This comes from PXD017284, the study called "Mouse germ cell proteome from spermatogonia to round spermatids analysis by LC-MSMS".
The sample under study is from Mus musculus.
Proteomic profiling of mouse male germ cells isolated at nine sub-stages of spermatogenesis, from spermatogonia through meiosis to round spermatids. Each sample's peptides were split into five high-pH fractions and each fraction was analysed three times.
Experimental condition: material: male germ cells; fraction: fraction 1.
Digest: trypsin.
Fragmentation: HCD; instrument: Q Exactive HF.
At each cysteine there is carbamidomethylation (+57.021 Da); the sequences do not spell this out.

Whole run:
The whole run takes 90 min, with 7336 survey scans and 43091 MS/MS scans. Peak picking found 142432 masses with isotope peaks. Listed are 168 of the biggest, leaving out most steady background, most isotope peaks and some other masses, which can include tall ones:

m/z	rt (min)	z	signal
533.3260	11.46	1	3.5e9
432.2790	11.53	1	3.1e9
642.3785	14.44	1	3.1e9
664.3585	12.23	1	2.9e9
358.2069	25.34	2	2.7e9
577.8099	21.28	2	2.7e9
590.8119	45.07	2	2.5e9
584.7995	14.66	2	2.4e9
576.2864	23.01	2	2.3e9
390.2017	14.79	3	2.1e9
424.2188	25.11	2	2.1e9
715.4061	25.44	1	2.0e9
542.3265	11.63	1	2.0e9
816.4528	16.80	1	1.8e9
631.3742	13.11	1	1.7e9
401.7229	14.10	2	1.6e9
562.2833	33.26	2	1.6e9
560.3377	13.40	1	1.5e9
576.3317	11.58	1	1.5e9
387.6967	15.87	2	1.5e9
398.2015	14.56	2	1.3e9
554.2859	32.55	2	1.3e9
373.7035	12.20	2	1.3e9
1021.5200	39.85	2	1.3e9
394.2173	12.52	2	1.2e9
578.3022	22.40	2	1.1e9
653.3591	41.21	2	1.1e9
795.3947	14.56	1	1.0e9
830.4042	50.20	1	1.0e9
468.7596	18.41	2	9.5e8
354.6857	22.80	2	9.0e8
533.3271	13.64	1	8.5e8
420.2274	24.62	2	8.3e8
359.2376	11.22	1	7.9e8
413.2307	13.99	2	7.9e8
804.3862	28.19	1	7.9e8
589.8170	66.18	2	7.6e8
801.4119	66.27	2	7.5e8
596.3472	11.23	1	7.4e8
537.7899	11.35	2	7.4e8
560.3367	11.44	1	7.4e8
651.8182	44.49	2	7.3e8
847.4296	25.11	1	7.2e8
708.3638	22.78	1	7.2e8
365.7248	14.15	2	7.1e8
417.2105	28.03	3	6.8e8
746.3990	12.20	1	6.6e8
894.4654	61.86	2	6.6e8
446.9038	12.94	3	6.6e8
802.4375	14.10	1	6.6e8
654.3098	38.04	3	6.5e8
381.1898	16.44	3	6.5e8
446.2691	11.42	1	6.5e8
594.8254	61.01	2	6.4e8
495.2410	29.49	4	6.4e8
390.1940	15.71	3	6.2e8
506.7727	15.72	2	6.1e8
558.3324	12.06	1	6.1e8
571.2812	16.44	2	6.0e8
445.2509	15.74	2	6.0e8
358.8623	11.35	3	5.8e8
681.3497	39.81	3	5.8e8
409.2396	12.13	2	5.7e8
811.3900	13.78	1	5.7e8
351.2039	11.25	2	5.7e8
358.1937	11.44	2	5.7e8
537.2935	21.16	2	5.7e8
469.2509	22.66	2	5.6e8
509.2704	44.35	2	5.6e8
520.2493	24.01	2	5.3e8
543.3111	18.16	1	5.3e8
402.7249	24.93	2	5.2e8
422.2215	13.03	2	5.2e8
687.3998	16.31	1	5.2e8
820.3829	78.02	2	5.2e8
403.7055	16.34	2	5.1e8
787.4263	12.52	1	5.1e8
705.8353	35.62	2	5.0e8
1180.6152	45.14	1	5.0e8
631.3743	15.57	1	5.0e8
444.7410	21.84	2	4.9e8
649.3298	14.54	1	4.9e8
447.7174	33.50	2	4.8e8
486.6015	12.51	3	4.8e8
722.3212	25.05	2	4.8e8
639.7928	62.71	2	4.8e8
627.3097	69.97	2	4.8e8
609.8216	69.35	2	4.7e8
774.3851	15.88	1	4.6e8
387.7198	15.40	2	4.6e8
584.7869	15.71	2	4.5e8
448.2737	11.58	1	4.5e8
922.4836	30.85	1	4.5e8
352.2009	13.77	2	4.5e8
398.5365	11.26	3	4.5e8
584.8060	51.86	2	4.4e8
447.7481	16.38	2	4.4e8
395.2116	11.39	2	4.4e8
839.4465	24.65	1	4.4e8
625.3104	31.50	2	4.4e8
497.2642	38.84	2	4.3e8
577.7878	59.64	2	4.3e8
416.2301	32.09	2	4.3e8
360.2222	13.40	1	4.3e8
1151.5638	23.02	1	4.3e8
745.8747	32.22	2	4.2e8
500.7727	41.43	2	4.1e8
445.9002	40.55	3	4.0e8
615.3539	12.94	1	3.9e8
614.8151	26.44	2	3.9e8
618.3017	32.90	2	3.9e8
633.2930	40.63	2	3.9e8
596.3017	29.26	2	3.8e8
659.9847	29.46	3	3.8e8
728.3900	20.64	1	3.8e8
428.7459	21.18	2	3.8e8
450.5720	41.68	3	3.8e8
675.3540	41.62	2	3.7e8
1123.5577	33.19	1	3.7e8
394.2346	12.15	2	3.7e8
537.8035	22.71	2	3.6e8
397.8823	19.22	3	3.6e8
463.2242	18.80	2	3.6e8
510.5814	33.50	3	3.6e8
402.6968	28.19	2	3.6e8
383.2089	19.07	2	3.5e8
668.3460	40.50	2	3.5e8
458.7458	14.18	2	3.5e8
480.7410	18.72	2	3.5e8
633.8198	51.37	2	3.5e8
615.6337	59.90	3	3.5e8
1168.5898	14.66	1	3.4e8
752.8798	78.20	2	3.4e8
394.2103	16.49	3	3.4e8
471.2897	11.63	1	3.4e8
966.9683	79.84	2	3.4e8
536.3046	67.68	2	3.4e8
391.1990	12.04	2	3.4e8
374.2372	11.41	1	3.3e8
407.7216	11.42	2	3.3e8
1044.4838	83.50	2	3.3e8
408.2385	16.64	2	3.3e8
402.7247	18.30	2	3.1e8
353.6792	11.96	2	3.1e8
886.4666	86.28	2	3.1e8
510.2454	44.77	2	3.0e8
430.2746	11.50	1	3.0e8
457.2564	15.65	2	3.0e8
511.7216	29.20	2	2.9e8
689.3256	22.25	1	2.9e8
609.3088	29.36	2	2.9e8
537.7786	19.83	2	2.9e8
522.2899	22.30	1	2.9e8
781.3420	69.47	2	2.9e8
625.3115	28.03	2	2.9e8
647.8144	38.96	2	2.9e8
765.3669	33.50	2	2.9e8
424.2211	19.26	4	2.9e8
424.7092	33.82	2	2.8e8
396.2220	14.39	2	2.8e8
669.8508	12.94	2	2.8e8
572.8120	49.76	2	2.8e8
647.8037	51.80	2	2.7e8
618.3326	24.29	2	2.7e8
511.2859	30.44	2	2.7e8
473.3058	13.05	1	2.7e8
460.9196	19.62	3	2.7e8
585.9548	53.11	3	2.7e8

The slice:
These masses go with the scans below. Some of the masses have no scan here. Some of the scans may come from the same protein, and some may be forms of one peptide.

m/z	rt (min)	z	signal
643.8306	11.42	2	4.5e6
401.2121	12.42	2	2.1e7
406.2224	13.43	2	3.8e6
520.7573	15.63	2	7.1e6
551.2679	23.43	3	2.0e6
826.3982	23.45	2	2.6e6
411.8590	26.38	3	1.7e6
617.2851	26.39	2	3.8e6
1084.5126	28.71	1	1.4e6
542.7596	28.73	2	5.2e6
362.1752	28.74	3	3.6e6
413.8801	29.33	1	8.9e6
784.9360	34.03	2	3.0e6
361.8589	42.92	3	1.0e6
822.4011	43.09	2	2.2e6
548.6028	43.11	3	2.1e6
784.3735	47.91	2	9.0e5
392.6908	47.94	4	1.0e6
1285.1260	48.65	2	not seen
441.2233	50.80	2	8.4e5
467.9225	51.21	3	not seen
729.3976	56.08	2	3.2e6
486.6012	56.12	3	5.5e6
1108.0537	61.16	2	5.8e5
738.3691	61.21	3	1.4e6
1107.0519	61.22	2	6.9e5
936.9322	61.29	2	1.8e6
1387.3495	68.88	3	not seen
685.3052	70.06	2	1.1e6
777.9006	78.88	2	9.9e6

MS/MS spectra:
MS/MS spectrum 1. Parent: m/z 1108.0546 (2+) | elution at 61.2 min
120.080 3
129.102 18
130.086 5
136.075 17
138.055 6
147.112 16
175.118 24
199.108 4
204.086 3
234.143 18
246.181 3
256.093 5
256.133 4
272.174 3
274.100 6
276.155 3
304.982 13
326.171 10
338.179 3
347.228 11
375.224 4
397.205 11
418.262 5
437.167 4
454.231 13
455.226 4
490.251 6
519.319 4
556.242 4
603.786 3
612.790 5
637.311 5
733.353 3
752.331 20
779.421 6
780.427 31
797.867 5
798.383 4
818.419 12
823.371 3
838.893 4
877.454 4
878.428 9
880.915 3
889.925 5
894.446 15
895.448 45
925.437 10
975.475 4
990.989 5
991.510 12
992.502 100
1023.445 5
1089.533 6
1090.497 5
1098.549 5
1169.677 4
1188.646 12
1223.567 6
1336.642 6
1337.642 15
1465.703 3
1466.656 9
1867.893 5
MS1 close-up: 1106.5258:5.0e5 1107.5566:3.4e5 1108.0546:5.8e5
Marked peaks: 147.112 (y1) | 234.143 (y2) | 347.228 (y3) | 418.262 (y4) | 519.319 (y5) | 877.454 (y8) | 637.311 (b5) | 752.331 (b6) | 823.371 (b7) | 1023.445 (b9) | 1223.567 (b11) | 1336.642 (b12) | 1465.703 (b13) | 733.353 (b13^2) | 129.102 (y1-H2O) | 130.086 (y1-NH3) | 838.893 (b15-H2O^2) | 889.925 (b16-NH3^2) | 925.437 (b17-NH3^2) | 1098.549 (prec-NH3^2) | 1337.642 (b12 isotope)
Hits:
1. LRDHDDAAESLIEQTTALSK picked at isotope +2, probability 99%
Protein: FGFR1 oncogene partner 2 homolog (Fgfr1op2, Q9CRA9)

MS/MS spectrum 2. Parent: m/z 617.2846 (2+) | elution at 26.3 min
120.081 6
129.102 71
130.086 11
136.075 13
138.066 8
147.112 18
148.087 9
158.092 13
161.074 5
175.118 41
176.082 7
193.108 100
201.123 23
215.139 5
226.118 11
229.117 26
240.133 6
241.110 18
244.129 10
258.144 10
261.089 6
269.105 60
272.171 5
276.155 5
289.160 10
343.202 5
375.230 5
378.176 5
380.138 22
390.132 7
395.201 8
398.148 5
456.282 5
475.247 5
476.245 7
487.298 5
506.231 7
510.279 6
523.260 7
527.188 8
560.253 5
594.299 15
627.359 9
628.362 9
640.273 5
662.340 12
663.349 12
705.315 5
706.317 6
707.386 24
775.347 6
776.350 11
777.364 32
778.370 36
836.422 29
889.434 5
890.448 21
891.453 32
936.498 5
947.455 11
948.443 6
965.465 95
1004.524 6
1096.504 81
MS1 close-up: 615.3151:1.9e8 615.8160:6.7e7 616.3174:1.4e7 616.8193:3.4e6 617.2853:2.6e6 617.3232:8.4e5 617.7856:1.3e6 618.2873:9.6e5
Marked peaks: 175.118 (y1) | 395.201 (y3) | 523.260 (y4) | 594.299 (y5) | 707.386 (y6) | 836.422 (y7) | 965.465 (y8) | 1096.504 (y9) | 269.105 (b2) | 398.148 (b3) | 527.188 (b4) | 640.273 (b5) | 158.092 (y1-NH3) | 378.176 (y3-NH3) | 506.231 (y4-NH3) | 947.455 (y8-H2O) | 948.443 (y8-NH3) | 380.138 (b3-H2O) | 241.110 (a2) | 261.089 (internal ME) | 390.132 (internal MEE) | 136.075 (imm Y)
Hits:
1. HMEELAQGYR, probability 99%
Protein: DNA-directed RNA polymerase III subunit RPC2 (Polr3b, P59470)
Probable second peptide in the scan: VDKLDASESLR, charge 2, m/z 616.83; its peaks: 375.230 (y3) | 456.282 (b4) | 662.340 (y6) | 890.448 (y8)

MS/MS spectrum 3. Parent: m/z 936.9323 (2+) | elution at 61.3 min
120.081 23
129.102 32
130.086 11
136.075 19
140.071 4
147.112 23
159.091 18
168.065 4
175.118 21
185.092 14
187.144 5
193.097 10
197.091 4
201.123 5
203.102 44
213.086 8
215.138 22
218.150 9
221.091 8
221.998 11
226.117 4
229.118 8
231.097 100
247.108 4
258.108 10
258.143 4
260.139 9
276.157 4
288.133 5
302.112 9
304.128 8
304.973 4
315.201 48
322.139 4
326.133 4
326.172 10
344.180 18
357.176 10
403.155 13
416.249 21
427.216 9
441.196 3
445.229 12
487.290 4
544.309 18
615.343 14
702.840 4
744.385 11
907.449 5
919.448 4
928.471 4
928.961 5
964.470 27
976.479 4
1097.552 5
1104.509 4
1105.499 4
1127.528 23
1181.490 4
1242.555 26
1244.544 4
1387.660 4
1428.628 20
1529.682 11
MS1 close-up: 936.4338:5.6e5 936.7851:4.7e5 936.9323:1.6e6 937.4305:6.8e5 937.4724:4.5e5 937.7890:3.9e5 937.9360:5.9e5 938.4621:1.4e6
Marked peaks: 147.112 (y1) | 218.150 (y2) | 315.201 (y3) | 416.249 (y4) | 487.290 (y5) | 544.309 (y6) | 615.343 (y7) | 744.385 (y8) | 907.449 (y9) | 964.470 (y10) | 1127.528 (y11) | 1242.555 (y12) | 1428.628 (y13) | 1529.682 (y14) | 231.097 (b2) | 344.180 (b3) | 445.229 (b4) | 129.102 (y1-H2O) | 130.086 (y1-NH3) | 201.123 (y2-NH3) | 213.086 (b2-H2O) | 326.172 (b3-H2O) | 427.216 (b4-H2O) | 203.102 (a2) | 187.144 (internal LT-CO) | 193.097 (internal YG-CO) | 215.138 (internal LT) | 221.091 (internal YG) | 258.108 (internal EAG) | 260.139 (internal TW-CO) | 288.133 (internal TW) | 302.112 (internal WD) | 136.075 (imm Y) | 159.091 (imm W)
Hits:
1. TELTWDYGYEAGATPAK, probability 99%
Protein: Histone-lysine N-methyltransferase SETDB2 (Setdb2, Q8C267)

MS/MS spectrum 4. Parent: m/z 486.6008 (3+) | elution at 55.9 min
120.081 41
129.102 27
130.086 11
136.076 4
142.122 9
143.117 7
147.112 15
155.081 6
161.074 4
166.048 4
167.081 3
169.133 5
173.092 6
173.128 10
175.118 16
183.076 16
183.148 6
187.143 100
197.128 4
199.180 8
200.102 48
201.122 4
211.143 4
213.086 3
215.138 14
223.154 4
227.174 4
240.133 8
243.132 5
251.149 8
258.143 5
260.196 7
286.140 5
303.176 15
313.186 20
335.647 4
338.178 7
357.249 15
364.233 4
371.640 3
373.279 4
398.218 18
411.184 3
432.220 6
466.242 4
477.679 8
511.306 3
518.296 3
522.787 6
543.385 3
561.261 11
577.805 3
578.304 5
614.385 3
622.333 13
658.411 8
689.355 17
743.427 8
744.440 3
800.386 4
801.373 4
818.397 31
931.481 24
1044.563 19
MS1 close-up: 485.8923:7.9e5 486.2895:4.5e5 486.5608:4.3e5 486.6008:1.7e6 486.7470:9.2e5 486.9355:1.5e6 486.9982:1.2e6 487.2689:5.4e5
Marked peaks: 175.118 (y1) | 303.176 (y2) | 432.220 (y3) | 561.261 (y4) | 689.355 (y5) | 818.397 (y6) | 931.481 (y7) | 466.242 (y7^2) | 1044.563 (y8) | 522.787 (y8^2) | 622.333 (y10^2) | 215.138 (b2) | 800.386 (y6-H2O) | 801.373 (y6-NH3) | 577.805 (y9-H2O^2) | 578.304 (y9-NH3^2) | 197.128 (b2-H2O) | 187.143 (a2) | 199.180 (internal LI-CO) | 200.102 (internal AQ) | 227.174 (internal LI) | 240.133 (internal EK-H2O) | 243.132 (internal IE) | 258.143 (internal EK) | 313.186 (internal IAQ)
Hits:
1. TIAQLIEKEEQR, probability 99%
Protein: Protein CIP2A (Cip2a, Q8BWY9)
Probable second peptide in the scan: FLHIMEDDSIEEKPLK, charge 4, m/z 486.75; its peaks: 147.112 (y1) | 260.196 (y2) | 357.249 (y3) | 398.218 (b3) | 614.385 (y5) | 743.427 (y6)

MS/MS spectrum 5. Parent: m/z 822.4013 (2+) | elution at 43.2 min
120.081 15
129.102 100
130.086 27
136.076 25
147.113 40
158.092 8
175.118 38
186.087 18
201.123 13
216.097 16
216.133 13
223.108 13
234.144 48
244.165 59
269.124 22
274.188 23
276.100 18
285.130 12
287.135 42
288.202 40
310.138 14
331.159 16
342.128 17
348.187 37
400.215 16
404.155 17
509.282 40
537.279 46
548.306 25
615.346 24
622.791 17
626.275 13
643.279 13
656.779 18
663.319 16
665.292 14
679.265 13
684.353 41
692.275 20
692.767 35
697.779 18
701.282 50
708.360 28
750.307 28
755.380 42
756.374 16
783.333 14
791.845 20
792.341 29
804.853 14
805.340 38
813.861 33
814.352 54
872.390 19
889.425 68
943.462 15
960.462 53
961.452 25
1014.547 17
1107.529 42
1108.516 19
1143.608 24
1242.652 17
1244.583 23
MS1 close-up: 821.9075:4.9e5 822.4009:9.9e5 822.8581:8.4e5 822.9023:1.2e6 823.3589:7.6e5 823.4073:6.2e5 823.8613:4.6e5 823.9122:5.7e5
Marked peaks: 147.113 (y1) | 234.144 (y2) | 348.187 (y3) | 548.306 (y5) | 663.319 (y6) | 889.425 (y8) | 960.462 (y9) | 1107.529 (y10) | 1244.583 (y11) | 622.791 (y11^2) | 287.135 (b3) | 400.215 (b4) | 537.279 (b5) | 684.353 (b6) | 755.380 (b7) | 129.102 (y1-H2O) | 130.086 (y1-NH3) | 216.133 (y2-H2O) | 331.159 (y3-NH3) | 872.390 (y8-NH3) | 269.124 (b3-H2O) | 509.282 (a5) | 342.128 (internal PED) | 120.081 (imm F)
Hits:
1. ASQLHFAPEDSLNSK, probability 99%
Protein: Centrosomal protein of 72 kDa (Cep72, Q9D3R3)

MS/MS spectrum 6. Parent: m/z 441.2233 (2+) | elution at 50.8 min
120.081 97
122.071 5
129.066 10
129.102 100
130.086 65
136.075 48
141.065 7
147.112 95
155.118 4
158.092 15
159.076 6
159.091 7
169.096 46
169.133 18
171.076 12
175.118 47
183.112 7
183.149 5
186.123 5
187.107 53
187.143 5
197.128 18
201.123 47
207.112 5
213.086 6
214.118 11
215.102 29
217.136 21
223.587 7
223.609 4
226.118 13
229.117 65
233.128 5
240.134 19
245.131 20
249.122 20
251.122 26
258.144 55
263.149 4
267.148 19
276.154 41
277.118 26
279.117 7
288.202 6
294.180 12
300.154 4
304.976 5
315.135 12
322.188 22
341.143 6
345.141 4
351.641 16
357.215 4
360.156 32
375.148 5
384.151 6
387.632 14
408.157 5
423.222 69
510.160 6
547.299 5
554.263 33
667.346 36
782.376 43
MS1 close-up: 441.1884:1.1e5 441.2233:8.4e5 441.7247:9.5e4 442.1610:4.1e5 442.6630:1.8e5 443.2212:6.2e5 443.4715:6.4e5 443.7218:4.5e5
Marked peaks: 147.112 (y1) | 276.154 (y2) | 423.222 (y3) | 554.263 (y4) | 667.346 (y5) | 782.376 (y6) | 215.102 (b2) | 129.102 (y1-H2O) | 130.086 (y1-NH3) | 258.144 (y2-H2O) | 187.107 (a2) | 201.123 (internal DL-CO) | 217.136 (internal LM-CO) | 229.117 (internal DL) | 245.131 (internal LM) | 249.122 (internal FE-CO) | 251.122 (internal MF-CO) | 277.118 (internal FE) | 279.117 (internal MF) | 360.156 (internal DLM) | 408.157 (internal MFE) | 120.081 (imm F)
Hits:
1. VDLMFEK, probability 99%
Protein: Histone-lysine N-methyltransferase SETDB2 (Setdb2, Q8C267)

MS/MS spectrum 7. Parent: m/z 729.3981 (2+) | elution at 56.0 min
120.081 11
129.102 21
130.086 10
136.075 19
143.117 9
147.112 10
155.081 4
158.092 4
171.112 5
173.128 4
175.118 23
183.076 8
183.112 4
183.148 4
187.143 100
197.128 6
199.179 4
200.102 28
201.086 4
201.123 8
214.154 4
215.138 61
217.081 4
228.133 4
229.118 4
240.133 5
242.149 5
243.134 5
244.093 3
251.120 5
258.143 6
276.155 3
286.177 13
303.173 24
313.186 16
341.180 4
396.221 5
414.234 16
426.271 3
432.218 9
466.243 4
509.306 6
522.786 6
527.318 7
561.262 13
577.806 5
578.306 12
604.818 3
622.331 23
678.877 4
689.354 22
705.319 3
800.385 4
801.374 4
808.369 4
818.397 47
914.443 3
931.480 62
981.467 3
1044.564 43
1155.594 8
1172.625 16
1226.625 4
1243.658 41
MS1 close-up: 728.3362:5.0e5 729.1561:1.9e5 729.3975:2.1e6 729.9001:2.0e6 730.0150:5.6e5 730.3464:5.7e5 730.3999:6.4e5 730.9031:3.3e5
The same neutral mass as scan 4, in a different charge state and at about the same time. The peaks in common include scan 4's y4, y5, y6, y7, y7^2, y8, y8^2 and y10^2.
Marked peaks: 175.118 (y1) | 303.173 (y2) | 432.218 (y3) | 561.262 (y4) | 689.354 (y5) | 818.397 (y6) | 931.480 (y7) | 466.243 (y7^2) | 1044.564 (y8) | 522.786 (y8^2) | 1172.625 (y9) | 1243.658 (y10) | 622.331 (y10^2) | 678.877 (y11^2) | 215.138 (b2) | 286.177 (b3) | 414.234 (b4) | 527.318 (b5) | 158.092 (y1-NH3) | 800.385 (y6-H2O) | 801.374 (y6-NH3) | 1155.594 (y9-NH3) | 577.806 (y9-H2O^2) | 1226.625 (y10-NH3) | 197.128 (b2-H2O) | 396.221 (b4-H2O) | 509.306 (b5-H2O) | 187.143 (a2) | 200.102 (internal AQ) | 214.154 (internal QL-CO) | 240.133 (internal EK-H2O) | 242.149 (internal QL) | 243.134 (internal IE) | 258.143 (internal EK) | 313.186 (internal IAQ) | 426.271 (internal IAQL)
Hits:
1. TIAQLIEKEEQR, probability 99%
Protein: Protein CIP2A (Cip2a, Q8BWY9)

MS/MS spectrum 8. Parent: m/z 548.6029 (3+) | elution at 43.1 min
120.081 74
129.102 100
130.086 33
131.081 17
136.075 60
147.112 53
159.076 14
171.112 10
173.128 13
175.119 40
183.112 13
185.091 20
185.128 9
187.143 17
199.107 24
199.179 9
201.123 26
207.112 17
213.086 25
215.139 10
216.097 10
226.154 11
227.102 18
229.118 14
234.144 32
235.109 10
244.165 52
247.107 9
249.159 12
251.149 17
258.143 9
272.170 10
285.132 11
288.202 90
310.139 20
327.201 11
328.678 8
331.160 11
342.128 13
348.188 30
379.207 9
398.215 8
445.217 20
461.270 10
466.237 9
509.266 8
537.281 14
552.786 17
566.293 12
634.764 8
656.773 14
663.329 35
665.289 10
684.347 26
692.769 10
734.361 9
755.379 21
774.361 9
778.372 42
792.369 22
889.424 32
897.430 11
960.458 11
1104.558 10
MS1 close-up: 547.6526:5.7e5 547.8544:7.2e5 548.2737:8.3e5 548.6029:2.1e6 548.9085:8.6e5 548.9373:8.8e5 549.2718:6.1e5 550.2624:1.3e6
The same neutral mass as scan 5, in a different charge state and at about the same time. Shared peaks include that scan's b6, b7, y1, y2, y3, y6, y8 and y9.
Marked peaks: 147.112 (y1) | 234.144 (y2) | 348.188 (y3) | 461.270 (y4) | 663.329 (y6) | 792.369 (y7) | 889.424 (y8) | 445.217 (y8^2) | 960.458 (y9) | 159.076 (b2) | 537.281 (b5) | 684.347 (b6) | 755.379 (b7) | 129.102 (y1-H2O) | 130.086 (y1-NH3) | 331.160 (y3-NH3) | 774.361 (y7-H2O) | 734.361 (y13-H2O^2) | 778.372 (y14-NH3^2) | 131.081 (a2) | 342.128 (internal PED) | 379.207 (internal QLH) | 398.215 (internal LHF) | 466.237 (internal SQLH) | 120.081 (imm F)
Hits:
1. ASQLHFAPEDSLNSK, probability 99%
Protein: Centrosomal protein of 72 kDa (Cep72, Q9D3R3)

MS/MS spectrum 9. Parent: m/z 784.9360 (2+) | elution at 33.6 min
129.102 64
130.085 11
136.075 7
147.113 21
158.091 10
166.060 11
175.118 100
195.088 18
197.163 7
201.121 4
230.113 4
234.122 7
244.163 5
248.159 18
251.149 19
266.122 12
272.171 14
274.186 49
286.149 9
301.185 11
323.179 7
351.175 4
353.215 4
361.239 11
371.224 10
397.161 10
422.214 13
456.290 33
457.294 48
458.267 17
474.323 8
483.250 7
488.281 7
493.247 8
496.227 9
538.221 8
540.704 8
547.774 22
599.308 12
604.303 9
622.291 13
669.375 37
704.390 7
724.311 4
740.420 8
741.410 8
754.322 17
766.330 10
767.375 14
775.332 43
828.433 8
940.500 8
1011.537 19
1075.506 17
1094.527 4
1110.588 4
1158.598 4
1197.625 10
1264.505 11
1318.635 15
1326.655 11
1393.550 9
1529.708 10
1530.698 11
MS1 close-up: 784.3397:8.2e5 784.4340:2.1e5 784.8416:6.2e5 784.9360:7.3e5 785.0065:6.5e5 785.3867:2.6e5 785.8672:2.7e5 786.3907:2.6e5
Marked peaks: 147.113 (y1) | 248.159 (y2) | 361.239 (y3) | 474.323 (y4) | 740.420 (y6) | 940.500 (y8) | 1011.537 (y9) | 1110.588 (y10) | 1197.625 (y11) | 599.308 (y11^2) | 1326.655 (y12) | 371.224 (b3) | 828.433 (b8) | 483.250 (b9^2) | 1094.527 (b10) | 547.774 (b10^2) | 604.303 (b11^2) | 129.102 (y1-H2O) | 130.085 (y1-NH3) | 457.294 (y4-NH3) | 353.215 (b3-H2O)
Hits:
1. KLESVAAEHEILTK picked at isotope +1, probability 99%
Protein: Protein CIP2A (Cip2a, Q8BWY9)

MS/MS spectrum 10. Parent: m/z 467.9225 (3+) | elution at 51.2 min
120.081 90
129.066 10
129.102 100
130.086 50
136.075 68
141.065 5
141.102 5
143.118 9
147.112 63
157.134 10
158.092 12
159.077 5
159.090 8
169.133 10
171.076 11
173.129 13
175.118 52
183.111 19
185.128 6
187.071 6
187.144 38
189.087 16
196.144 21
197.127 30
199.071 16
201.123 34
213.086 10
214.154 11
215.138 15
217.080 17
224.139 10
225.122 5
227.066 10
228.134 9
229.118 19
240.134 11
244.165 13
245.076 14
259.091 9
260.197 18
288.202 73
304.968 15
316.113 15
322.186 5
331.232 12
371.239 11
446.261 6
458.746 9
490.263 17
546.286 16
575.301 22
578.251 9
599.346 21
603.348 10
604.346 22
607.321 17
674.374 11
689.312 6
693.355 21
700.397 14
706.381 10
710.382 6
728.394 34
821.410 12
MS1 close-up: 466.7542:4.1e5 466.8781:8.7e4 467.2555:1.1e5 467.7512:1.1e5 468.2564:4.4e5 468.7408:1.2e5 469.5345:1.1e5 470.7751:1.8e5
Marked peaks: 147.112 (y1) | 260.197 (y2) | 331.232 (y3) | 446.261 (y4) | 575.301 (y5) | 674.374 (y6) | 215.138 (b2) | 371.239 (b3) | 599.346 (b5) | 728.394 (b6) | 129.102 (y1-H2O) | 130.086 (y1-NH3) | 197.127 (b2-H2O) | 710.382 (b6-H2O) | 187.144 (a2) | 700.397 (a6) | 316.113 (internal EDA)
Hits:
1. TLRVEEVEDAIK, probability 99%
Protein: LIM domain kinase 2 (Limk2, O54785)

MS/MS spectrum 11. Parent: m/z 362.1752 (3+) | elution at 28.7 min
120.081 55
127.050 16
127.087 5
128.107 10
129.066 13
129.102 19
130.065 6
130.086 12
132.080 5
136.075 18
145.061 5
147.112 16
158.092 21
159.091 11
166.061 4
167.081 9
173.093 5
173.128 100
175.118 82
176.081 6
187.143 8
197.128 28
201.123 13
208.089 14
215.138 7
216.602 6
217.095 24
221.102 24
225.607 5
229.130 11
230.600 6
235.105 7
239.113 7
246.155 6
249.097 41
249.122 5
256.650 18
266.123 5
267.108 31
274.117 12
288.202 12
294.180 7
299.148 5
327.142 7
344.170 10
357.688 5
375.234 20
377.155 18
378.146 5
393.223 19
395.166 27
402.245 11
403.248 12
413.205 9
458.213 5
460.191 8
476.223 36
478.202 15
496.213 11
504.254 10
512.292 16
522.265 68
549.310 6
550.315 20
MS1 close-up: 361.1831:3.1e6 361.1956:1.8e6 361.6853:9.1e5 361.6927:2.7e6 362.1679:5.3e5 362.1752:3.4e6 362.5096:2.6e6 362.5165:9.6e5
Marked peaks: 175.118 (y1) | 476.223 (y3) | 267.108 (b2) | 395.166 (b3) | 496.213 (b4) | 158.092 (y1-NH3) | 344.170 (y2-NH3) | 458.213 (y3-H2O) | 249.097 (b2-H2O) | 377.155 (b3-H2O) | 478.202 (b4-H2O) | 239.113 (a2) | 159.091 (imm W)
Hits:
1. EHQTLDWR, probability 98%
Protein: Programmed cell death protein 2 (Pdcd2, P46718)

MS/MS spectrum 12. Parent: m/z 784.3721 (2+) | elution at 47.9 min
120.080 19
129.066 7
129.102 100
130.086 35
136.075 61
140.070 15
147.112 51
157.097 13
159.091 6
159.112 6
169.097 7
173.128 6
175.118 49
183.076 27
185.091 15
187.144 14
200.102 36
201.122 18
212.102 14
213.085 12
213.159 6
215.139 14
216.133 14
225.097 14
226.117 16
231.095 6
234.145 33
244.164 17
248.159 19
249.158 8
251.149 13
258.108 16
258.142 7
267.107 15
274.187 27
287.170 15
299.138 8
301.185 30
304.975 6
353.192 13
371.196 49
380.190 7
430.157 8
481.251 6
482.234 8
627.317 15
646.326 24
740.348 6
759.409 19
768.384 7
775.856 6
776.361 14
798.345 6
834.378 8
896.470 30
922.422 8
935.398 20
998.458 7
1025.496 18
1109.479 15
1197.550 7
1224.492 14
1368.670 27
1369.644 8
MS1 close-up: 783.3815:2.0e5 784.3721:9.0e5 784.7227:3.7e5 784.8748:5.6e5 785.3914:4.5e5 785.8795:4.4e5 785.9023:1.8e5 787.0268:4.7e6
Marked peaks: 147.112 (y1) | 234.145 (y2) | 646.326 (y5) | 759.409 (y6) | 896.470 (y7) | 627.317 (y10^2) | 1368.670 (y11) | 200.102 (b2) | 430.157 (b4) | 922.422 (b8) | 1197.550 (b10) | 129.102 (y1-H2O) | 130.086 (y1-NH3) | 216.133 (y2-H2O) | 353.192 (y3-H2O) | 481.251 (y4-H2O) | 482.234 (y4-NH3) | 740.348 (y12-NH3^2) | 183.076 (b2-NH3) | 775.856 (prec-NH3^2) | 380.190 (internal IEH) | 120.080 (imm F)
Hits:
1. AQN(+0.98)DIEHLFQHSK, probability 99%
Protein: Protein CIP2A (Cip2a, Q8BWY9)

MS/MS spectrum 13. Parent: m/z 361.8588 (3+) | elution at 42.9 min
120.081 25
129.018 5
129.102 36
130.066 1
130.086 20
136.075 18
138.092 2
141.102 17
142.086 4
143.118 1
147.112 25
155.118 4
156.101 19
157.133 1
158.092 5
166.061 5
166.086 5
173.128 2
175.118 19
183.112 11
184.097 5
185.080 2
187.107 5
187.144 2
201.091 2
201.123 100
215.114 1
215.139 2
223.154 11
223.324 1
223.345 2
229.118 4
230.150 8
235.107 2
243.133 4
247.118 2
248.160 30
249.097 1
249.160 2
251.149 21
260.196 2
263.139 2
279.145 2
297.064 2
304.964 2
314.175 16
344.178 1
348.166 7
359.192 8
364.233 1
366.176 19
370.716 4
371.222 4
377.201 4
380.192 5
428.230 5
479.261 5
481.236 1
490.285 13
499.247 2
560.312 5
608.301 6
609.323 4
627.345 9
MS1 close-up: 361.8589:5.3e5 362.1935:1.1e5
Marked peaks: 147.112 (y1) | 248.160 (y2) | 377.201 (y3) | 490.285 (y4) | 627.345 (y5) | 314.175 (y5^2) | 370.716 (y6^2) | 428.230 (y7^2) | 229.118 (b2) | 129.102 (y1-H2O) | 130.086 (y1-NH3) | 230.150 (y2-H2O) | 359.192 (y3-H2O) | 201.123 (a2) | 215.139 (internal LE-CO) | 223.154 (internal LH-CO) | 243.133 (internal LE) | 251.149 (internal LH) | 344.178 (internal LET) | 364.233 (internal LHL) | 366.176 (internal DLH) | 380.192 (internal HLE) | 479.261 (internal IDLH) | 481.236 (internal HLET)
Hits:
1. DIDLHLETK, probability 99%
Protein: Transmembrane protein 161B (Tmem161b, Q8C2L6)

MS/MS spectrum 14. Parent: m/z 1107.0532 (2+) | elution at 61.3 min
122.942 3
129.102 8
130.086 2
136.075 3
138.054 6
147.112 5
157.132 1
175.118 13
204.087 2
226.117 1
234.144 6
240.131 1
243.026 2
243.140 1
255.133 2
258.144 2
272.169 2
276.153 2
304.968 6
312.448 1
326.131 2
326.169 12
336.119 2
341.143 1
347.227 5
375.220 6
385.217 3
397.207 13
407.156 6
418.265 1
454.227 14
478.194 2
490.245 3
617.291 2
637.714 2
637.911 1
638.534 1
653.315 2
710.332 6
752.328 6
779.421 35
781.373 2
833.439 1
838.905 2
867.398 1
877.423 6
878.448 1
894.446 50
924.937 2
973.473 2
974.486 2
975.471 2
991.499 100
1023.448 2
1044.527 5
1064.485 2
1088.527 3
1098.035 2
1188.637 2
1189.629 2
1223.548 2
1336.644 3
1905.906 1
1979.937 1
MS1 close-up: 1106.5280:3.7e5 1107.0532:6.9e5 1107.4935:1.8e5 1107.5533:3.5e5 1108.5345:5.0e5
Marked peaks: 147.112 (y1) | 234.144 (y2) | 347.227 (y3) | 418.265 (y4) | 385.217 (b3) | 752.328 (b6) | 1023.448 (b9) | 1336.644 (b12) | 129.102 (y1-H2O) | 130.086 (y1-NH3) | 924.937 (b17-H2O^2)
Hits:
1. LRDHDDAAESLIEQTTALSK, probability 90%
Protein: FGFR1 oncogene partner 2 homolog (Fgfr1op2, Q9CRA9)

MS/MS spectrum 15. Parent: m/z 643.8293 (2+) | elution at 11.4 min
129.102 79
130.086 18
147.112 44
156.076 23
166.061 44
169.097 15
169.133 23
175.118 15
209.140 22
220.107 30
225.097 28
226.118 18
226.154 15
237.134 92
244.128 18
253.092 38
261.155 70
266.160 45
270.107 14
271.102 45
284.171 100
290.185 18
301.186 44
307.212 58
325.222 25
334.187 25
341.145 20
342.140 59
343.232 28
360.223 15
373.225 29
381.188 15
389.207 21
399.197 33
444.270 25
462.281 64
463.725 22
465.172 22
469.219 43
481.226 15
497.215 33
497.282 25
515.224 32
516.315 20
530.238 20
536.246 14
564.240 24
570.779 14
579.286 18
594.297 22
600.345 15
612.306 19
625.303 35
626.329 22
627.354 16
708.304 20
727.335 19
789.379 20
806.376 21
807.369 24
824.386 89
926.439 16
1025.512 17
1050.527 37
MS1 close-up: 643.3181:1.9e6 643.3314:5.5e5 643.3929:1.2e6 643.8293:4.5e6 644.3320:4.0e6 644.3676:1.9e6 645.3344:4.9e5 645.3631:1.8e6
Marked peaks: 147.112 (y1) | 343.232 (y3) | 1050.527 (y10) | 594.297 (y11^2) | 237.134 (b2) | 807.369 (b8) | 570.779 (b11^2) | 129.102 (y1-H2O) | 130.086 (y1-NH3) | 325.222 (y3-H2O) | 462.281 (y4-H2O) | 209.140 (a2)
Hits:
1. VHNADAAQHPVK, probability 90%
Protein: E3 ubiquitin-protein ligase RAD18 (Rad18, Q9QXK2)

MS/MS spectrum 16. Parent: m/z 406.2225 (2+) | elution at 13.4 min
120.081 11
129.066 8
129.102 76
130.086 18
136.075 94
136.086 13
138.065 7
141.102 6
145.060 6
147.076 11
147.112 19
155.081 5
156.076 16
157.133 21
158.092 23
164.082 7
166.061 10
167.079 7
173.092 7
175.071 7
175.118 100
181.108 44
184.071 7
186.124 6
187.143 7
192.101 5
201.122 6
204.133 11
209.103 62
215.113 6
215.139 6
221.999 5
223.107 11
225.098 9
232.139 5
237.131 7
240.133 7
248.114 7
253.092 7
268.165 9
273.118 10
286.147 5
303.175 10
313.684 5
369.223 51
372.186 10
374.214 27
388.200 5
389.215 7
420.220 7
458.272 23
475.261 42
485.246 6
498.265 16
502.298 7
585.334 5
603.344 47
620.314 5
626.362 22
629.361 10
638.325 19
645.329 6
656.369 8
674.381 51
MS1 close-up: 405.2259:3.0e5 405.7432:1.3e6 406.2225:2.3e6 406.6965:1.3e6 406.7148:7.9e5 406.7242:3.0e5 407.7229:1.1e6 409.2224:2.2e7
Marked peaks: 175.118 (y1) | 389.215 (y3) | 502.298 (y4) | 603.344 (y5) | 674.381 (y6) | 209.103 (b2) | 158.092 (y1-NH3) | 273.118 (y2-NH3) | 372.186 (y3-NH3) | 585.334 (y5-H2O) | 656.369 (y6-H2O) | 181.108 (a2)
Hits:
1. HATIVDR, probability 99%
Protein: Histone-lysine N-methyltransferase SETDB2 (Setdb2, Q8C267)

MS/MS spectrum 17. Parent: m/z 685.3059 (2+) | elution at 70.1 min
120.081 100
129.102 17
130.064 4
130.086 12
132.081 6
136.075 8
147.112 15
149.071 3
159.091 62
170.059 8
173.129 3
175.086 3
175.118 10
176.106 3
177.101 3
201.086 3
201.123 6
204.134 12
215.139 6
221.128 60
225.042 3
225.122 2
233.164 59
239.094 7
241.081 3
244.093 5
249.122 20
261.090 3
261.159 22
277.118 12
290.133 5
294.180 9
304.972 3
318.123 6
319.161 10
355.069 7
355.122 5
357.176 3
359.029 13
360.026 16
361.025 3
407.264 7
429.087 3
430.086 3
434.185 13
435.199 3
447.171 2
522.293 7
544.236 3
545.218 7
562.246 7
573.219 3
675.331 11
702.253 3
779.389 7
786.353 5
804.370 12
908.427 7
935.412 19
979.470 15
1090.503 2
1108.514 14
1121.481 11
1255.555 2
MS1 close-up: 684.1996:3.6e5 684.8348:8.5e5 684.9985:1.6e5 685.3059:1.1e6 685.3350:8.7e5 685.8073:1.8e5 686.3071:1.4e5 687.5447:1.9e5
Marked peaks: 147.112 (y1) | 204.134 (y2) | 319.161 (y3) | 434.185 (y4) | 562.246 (y5) | 675.331 (y6) | 804.370 (y7) | 935.412 (y8) | 1121.481 (y9) | 249.122 (b2) | 435.199 (b3) | 129.102 (y1-H2O) | 130.086 (y1-NH3) | 544.236 (y5-H2O) | 545.218 (y5-NH3) | 786.353 (y7-H2O) | 221.128 (a2) | 244.093 (internal QD) | 261.090 (internal ME) | 290.133 (internal WM-CO) | 318.123 (internal WM) | 357.176 (internal LQD) | 447.171 (internal WME) | 120.081 (imm F) | 159.091 (imm W)
Hits:
1. TFWMELQDDGK, probability 99%
Protein: Histone-lysine N-methyltransferase SETDB2 (Setdb2, Q8C267)
Probable second peptide in the scan: LFEAEEQDLFK, charge 2, m/z 684.83; its peaks: 261.159 (b2) | 294.180 (y2) | 407.264 (y3) | 522.293 (y4) | 779.389 (y6) | 908.427 (y7) | 979.470 (y8) | 1108.514 (y9)

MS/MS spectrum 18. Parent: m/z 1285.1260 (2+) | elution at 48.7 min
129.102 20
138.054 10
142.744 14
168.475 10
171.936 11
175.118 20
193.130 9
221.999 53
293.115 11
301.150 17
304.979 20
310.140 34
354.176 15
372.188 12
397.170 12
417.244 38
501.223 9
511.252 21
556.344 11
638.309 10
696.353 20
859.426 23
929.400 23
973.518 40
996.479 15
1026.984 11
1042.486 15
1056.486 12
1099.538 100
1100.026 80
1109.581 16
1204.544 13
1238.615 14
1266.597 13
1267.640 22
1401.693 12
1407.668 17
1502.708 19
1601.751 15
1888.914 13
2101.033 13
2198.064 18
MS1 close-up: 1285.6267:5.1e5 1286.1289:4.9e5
Marked peaks: 859.426 (y7) | 996.479 (y8) | 1109.581 (y9) | 1238.615 (y10) | 1401.693 (y11) | 1502.708 (y12) | 1888.914 (y16) | 2101.033 (y18) | 2198.064 (y19) | 1099.538 (y19^2) | 301.150 (b4) | 372.188 (b5) | 129.102 (y1-H2O) | 501.223 (y4-H2O) | 1042.486 (y18-NH3^2) | 354.176 (b5-H2O) | 310.140 (internal PPD) | 397.170 (internal PPDS)
Hits:
1. ATAGAPPDSSLVTYELHSRPEQDK, probability 90%
Protein: Dynactin subunit 2 (Dctn2, Q99KJ8)

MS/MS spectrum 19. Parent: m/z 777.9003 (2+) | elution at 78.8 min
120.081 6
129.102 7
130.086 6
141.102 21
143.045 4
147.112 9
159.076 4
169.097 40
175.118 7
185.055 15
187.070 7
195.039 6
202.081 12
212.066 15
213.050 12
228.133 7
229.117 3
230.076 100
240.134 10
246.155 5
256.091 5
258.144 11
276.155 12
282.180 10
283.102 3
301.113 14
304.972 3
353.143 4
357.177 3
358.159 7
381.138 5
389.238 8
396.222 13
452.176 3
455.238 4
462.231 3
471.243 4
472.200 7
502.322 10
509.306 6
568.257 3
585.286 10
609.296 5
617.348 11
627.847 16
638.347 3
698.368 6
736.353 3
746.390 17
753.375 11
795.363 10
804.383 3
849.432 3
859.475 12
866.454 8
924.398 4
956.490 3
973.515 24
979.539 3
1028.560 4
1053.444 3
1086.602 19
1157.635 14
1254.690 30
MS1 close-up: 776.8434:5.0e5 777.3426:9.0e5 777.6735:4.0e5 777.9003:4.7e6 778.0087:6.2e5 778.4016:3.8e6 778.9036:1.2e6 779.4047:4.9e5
Marked peaks: 147.112 (y1) | 276.155 (y2) | 389.238 (y3) | 502.322 (y4) | 617.348 (y5) | 746.390 (y6) | 859.475 (y7) | 973.515 (y8) | 1086.602 (y9) | 1157.635 (y10) | 1254.690 (y11) | 627.847 (y11^2) | 230.076 (b2) | 301.113 (b3) | 129.102 (y1-H2O) | 130.086 (y1-NH3) | 258.144 (y2-H2O) | 956.490 (y8-NH3) | 212.066 (b2-H2O) | 213.050 (b2-NH3) | 283.102 (b3-H2O) | 381.138 (b4-NH3) | 452.176 (b5-NH3) | 202.081 (a2) | 141.102 (internal AP-CO) | 169.097 (internal AP) | 228.133 (internal LN) | 229.117 (internal DL) | 240.134 (internal APA) | 282.180 (internal PAL) | 357.177 (internal NIE) | 358.159 (internal IED) | 396.222 (internal PALN) | 471.243 (internal IEDL) | 472.200 (internal NIED) | 509.306 (internal PALNI) | 638.347 (internal PALNIE)
Hits:
1. DNAPALNIEDLIEK, probability 99%
Protein: Protein CIP2A (Cip2a, Q8BWY9)
Probable second peptide in the scan: AFVHWYVGEGMEEGEFSEAR, charge 3, m/z 777.34; its peaks: 175.118 (y1) | 246.155 (y2) | 455.238 (b4) | 462.231 (y4) | 609.296 (y5) | 795.363 (y7) | 804.383 (b6) | 924.398 (y8) | 1053.444 (y9)

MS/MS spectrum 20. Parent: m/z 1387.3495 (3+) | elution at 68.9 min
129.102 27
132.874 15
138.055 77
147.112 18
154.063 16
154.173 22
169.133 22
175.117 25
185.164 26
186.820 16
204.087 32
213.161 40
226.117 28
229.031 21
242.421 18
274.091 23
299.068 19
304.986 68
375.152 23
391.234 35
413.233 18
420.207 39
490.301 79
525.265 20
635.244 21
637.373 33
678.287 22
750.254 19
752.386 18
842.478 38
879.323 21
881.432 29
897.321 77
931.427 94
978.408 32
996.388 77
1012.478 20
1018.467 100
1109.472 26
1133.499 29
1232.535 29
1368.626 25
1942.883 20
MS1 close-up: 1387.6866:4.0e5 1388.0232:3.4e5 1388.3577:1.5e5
Marked peaks: 147.112 (y1) | 420.207 (y4) | 678.287 (y6) | 931.427 (y9) | 1018.467 (y10) | 1133.499 (y11) | 213.161 (b2) | 413.233 (b4) | 129.102 (y1-H2O) | 185.164 (a2)
Hits:
1. VIEAPPPPDKPIPQNSQEIQVVSETSFVDSPGVEEN(+0.98)GTK, probability 55%
Protein: Predicted gene, 61610 (Gm61610, A0ABA7IXF1), if the peptide is right

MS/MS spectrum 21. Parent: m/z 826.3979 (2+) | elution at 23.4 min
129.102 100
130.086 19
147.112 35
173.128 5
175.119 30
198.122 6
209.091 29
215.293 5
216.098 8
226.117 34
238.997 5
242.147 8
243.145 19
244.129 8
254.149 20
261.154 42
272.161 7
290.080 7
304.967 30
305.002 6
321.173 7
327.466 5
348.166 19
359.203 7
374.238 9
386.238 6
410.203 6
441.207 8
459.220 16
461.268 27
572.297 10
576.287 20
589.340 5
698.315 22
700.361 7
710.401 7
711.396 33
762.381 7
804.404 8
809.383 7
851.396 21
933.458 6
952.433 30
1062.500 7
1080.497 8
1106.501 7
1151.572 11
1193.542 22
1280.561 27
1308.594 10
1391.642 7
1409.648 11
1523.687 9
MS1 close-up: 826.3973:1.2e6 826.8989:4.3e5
Marked peaks: 147.112 (y1) | 261.154 (y2) | 374.238 (y3) | 461.268 (y4) | 851.396 (y7) | 952.433 (y8) | 1080.497 (y9) | 1308.594 (y11) | 1409.648 (y12) | 1523.687 (y13) | 243.145 (b2) | 459.220 (b4) | 572.297 (b5) | 700.361 (b6) | 1062.500 (b9) | 1391.642 (b12) | 129.102 (y1-H2O) | 130.086 (y1-NH3) | 244.129 (y2-NH3) | 226.117 (b2-NH3) | 441.207 (b4-H2O) | 216.098 (internal NT) | 242.147 (internal LQ) | 290.080 (internal CE)
Hits:
1. KNTDLQTTCESLNK, probability 99%
Protein: Protein CIP2A (Cip2a, Q8BWY9)

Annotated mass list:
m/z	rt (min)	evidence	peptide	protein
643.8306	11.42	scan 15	VHNADAAQHPVK	Rad18
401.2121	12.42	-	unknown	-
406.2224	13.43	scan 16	HATIVDR	Setdb2
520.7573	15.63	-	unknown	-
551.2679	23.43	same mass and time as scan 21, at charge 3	KNTDLQTTCESLNK	Cip2a
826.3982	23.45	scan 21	KNTDLQTTCESLNK	Cip2a
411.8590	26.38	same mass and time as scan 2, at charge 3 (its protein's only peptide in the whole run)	HMEELAQGYR	Polr3b (rests on one peptide)
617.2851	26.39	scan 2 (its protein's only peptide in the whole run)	HMEELAQGYR	Polr3b (rests on one peptide)
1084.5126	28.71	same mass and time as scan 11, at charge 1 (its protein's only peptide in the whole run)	EHQTLDWR	Pdcd2 (rests on one peptide)
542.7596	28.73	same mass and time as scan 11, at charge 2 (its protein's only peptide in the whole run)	EHQTLDWR	Pdcd2 (rests on one peptide)
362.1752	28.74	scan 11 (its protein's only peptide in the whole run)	EHQTLDWR	Pdcd2 (rests on one peptide)
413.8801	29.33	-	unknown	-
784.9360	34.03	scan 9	KLESVAAEHEILTK picked at isotope +1	Cip2a
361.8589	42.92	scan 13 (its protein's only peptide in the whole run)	DIDLHLETK	Tmem161b (rests on one peptide)
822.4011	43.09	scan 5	ASQLHFAPEDSLNSK	Cep72
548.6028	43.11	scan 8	ASQLHFAPEDSLNSK	Cep72
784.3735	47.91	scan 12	AQN(+0.98)DIEHLFQHSK	Cip2a
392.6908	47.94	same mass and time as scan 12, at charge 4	AQN(+0.98)DIEHLFQHSK	Cip2a
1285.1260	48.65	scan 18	ATAGAPPDSSLVTYELHSRPEQDK	Dctn2
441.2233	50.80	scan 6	VDLMFEK	Setdb2
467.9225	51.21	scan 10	TLRVEEVEDAIK	Limk2
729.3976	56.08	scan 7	TIAQLIEKEEQR	Cip2a
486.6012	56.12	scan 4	TIAQLIEKEEQR	Cip2a
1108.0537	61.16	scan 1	LRDHDDAAESLIEQTTALSK picked at isotope +2	Fgfr1op2
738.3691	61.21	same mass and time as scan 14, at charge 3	LRDHDDAAESLIEQTTALSK	Fgfr1op2
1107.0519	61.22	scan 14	LRDHDDAAESLIEQTTALSK	Fgfr1op2
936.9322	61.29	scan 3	TELTWDYGYEAGATPAK	Setdb2
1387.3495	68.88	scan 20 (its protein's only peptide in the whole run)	VIEAPPPPDKPIPQNSQEIQVVSETSFVDSPGVEEN(+0.98)GTK (uncertain)	Predicted gene, 61610 (A0ABA7IXF1), if the peptide is right (rests on one peptide)
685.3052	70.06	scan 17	TFWMELQDDGK	Setdb2
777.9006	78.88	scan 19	DNAPALNIEDLIEK	Cip2a

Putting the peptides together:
- Scans 3, 6, 16 and 17: 4 peptides of Histone-lysine N-methyltransferase SETDB2 (Setdb2, Q8C267). These scans cover residues 10-27, 570-576 and 681-697 of its 713 residues.
- Scans 4, 7, 9, 12, 19 and 21: 5 peptides of Protein CIP2A (Cip2a, Q8BWY9). These scans cover residues 592-605, 705-731, 746-759 and 778-789 of its 907 residues.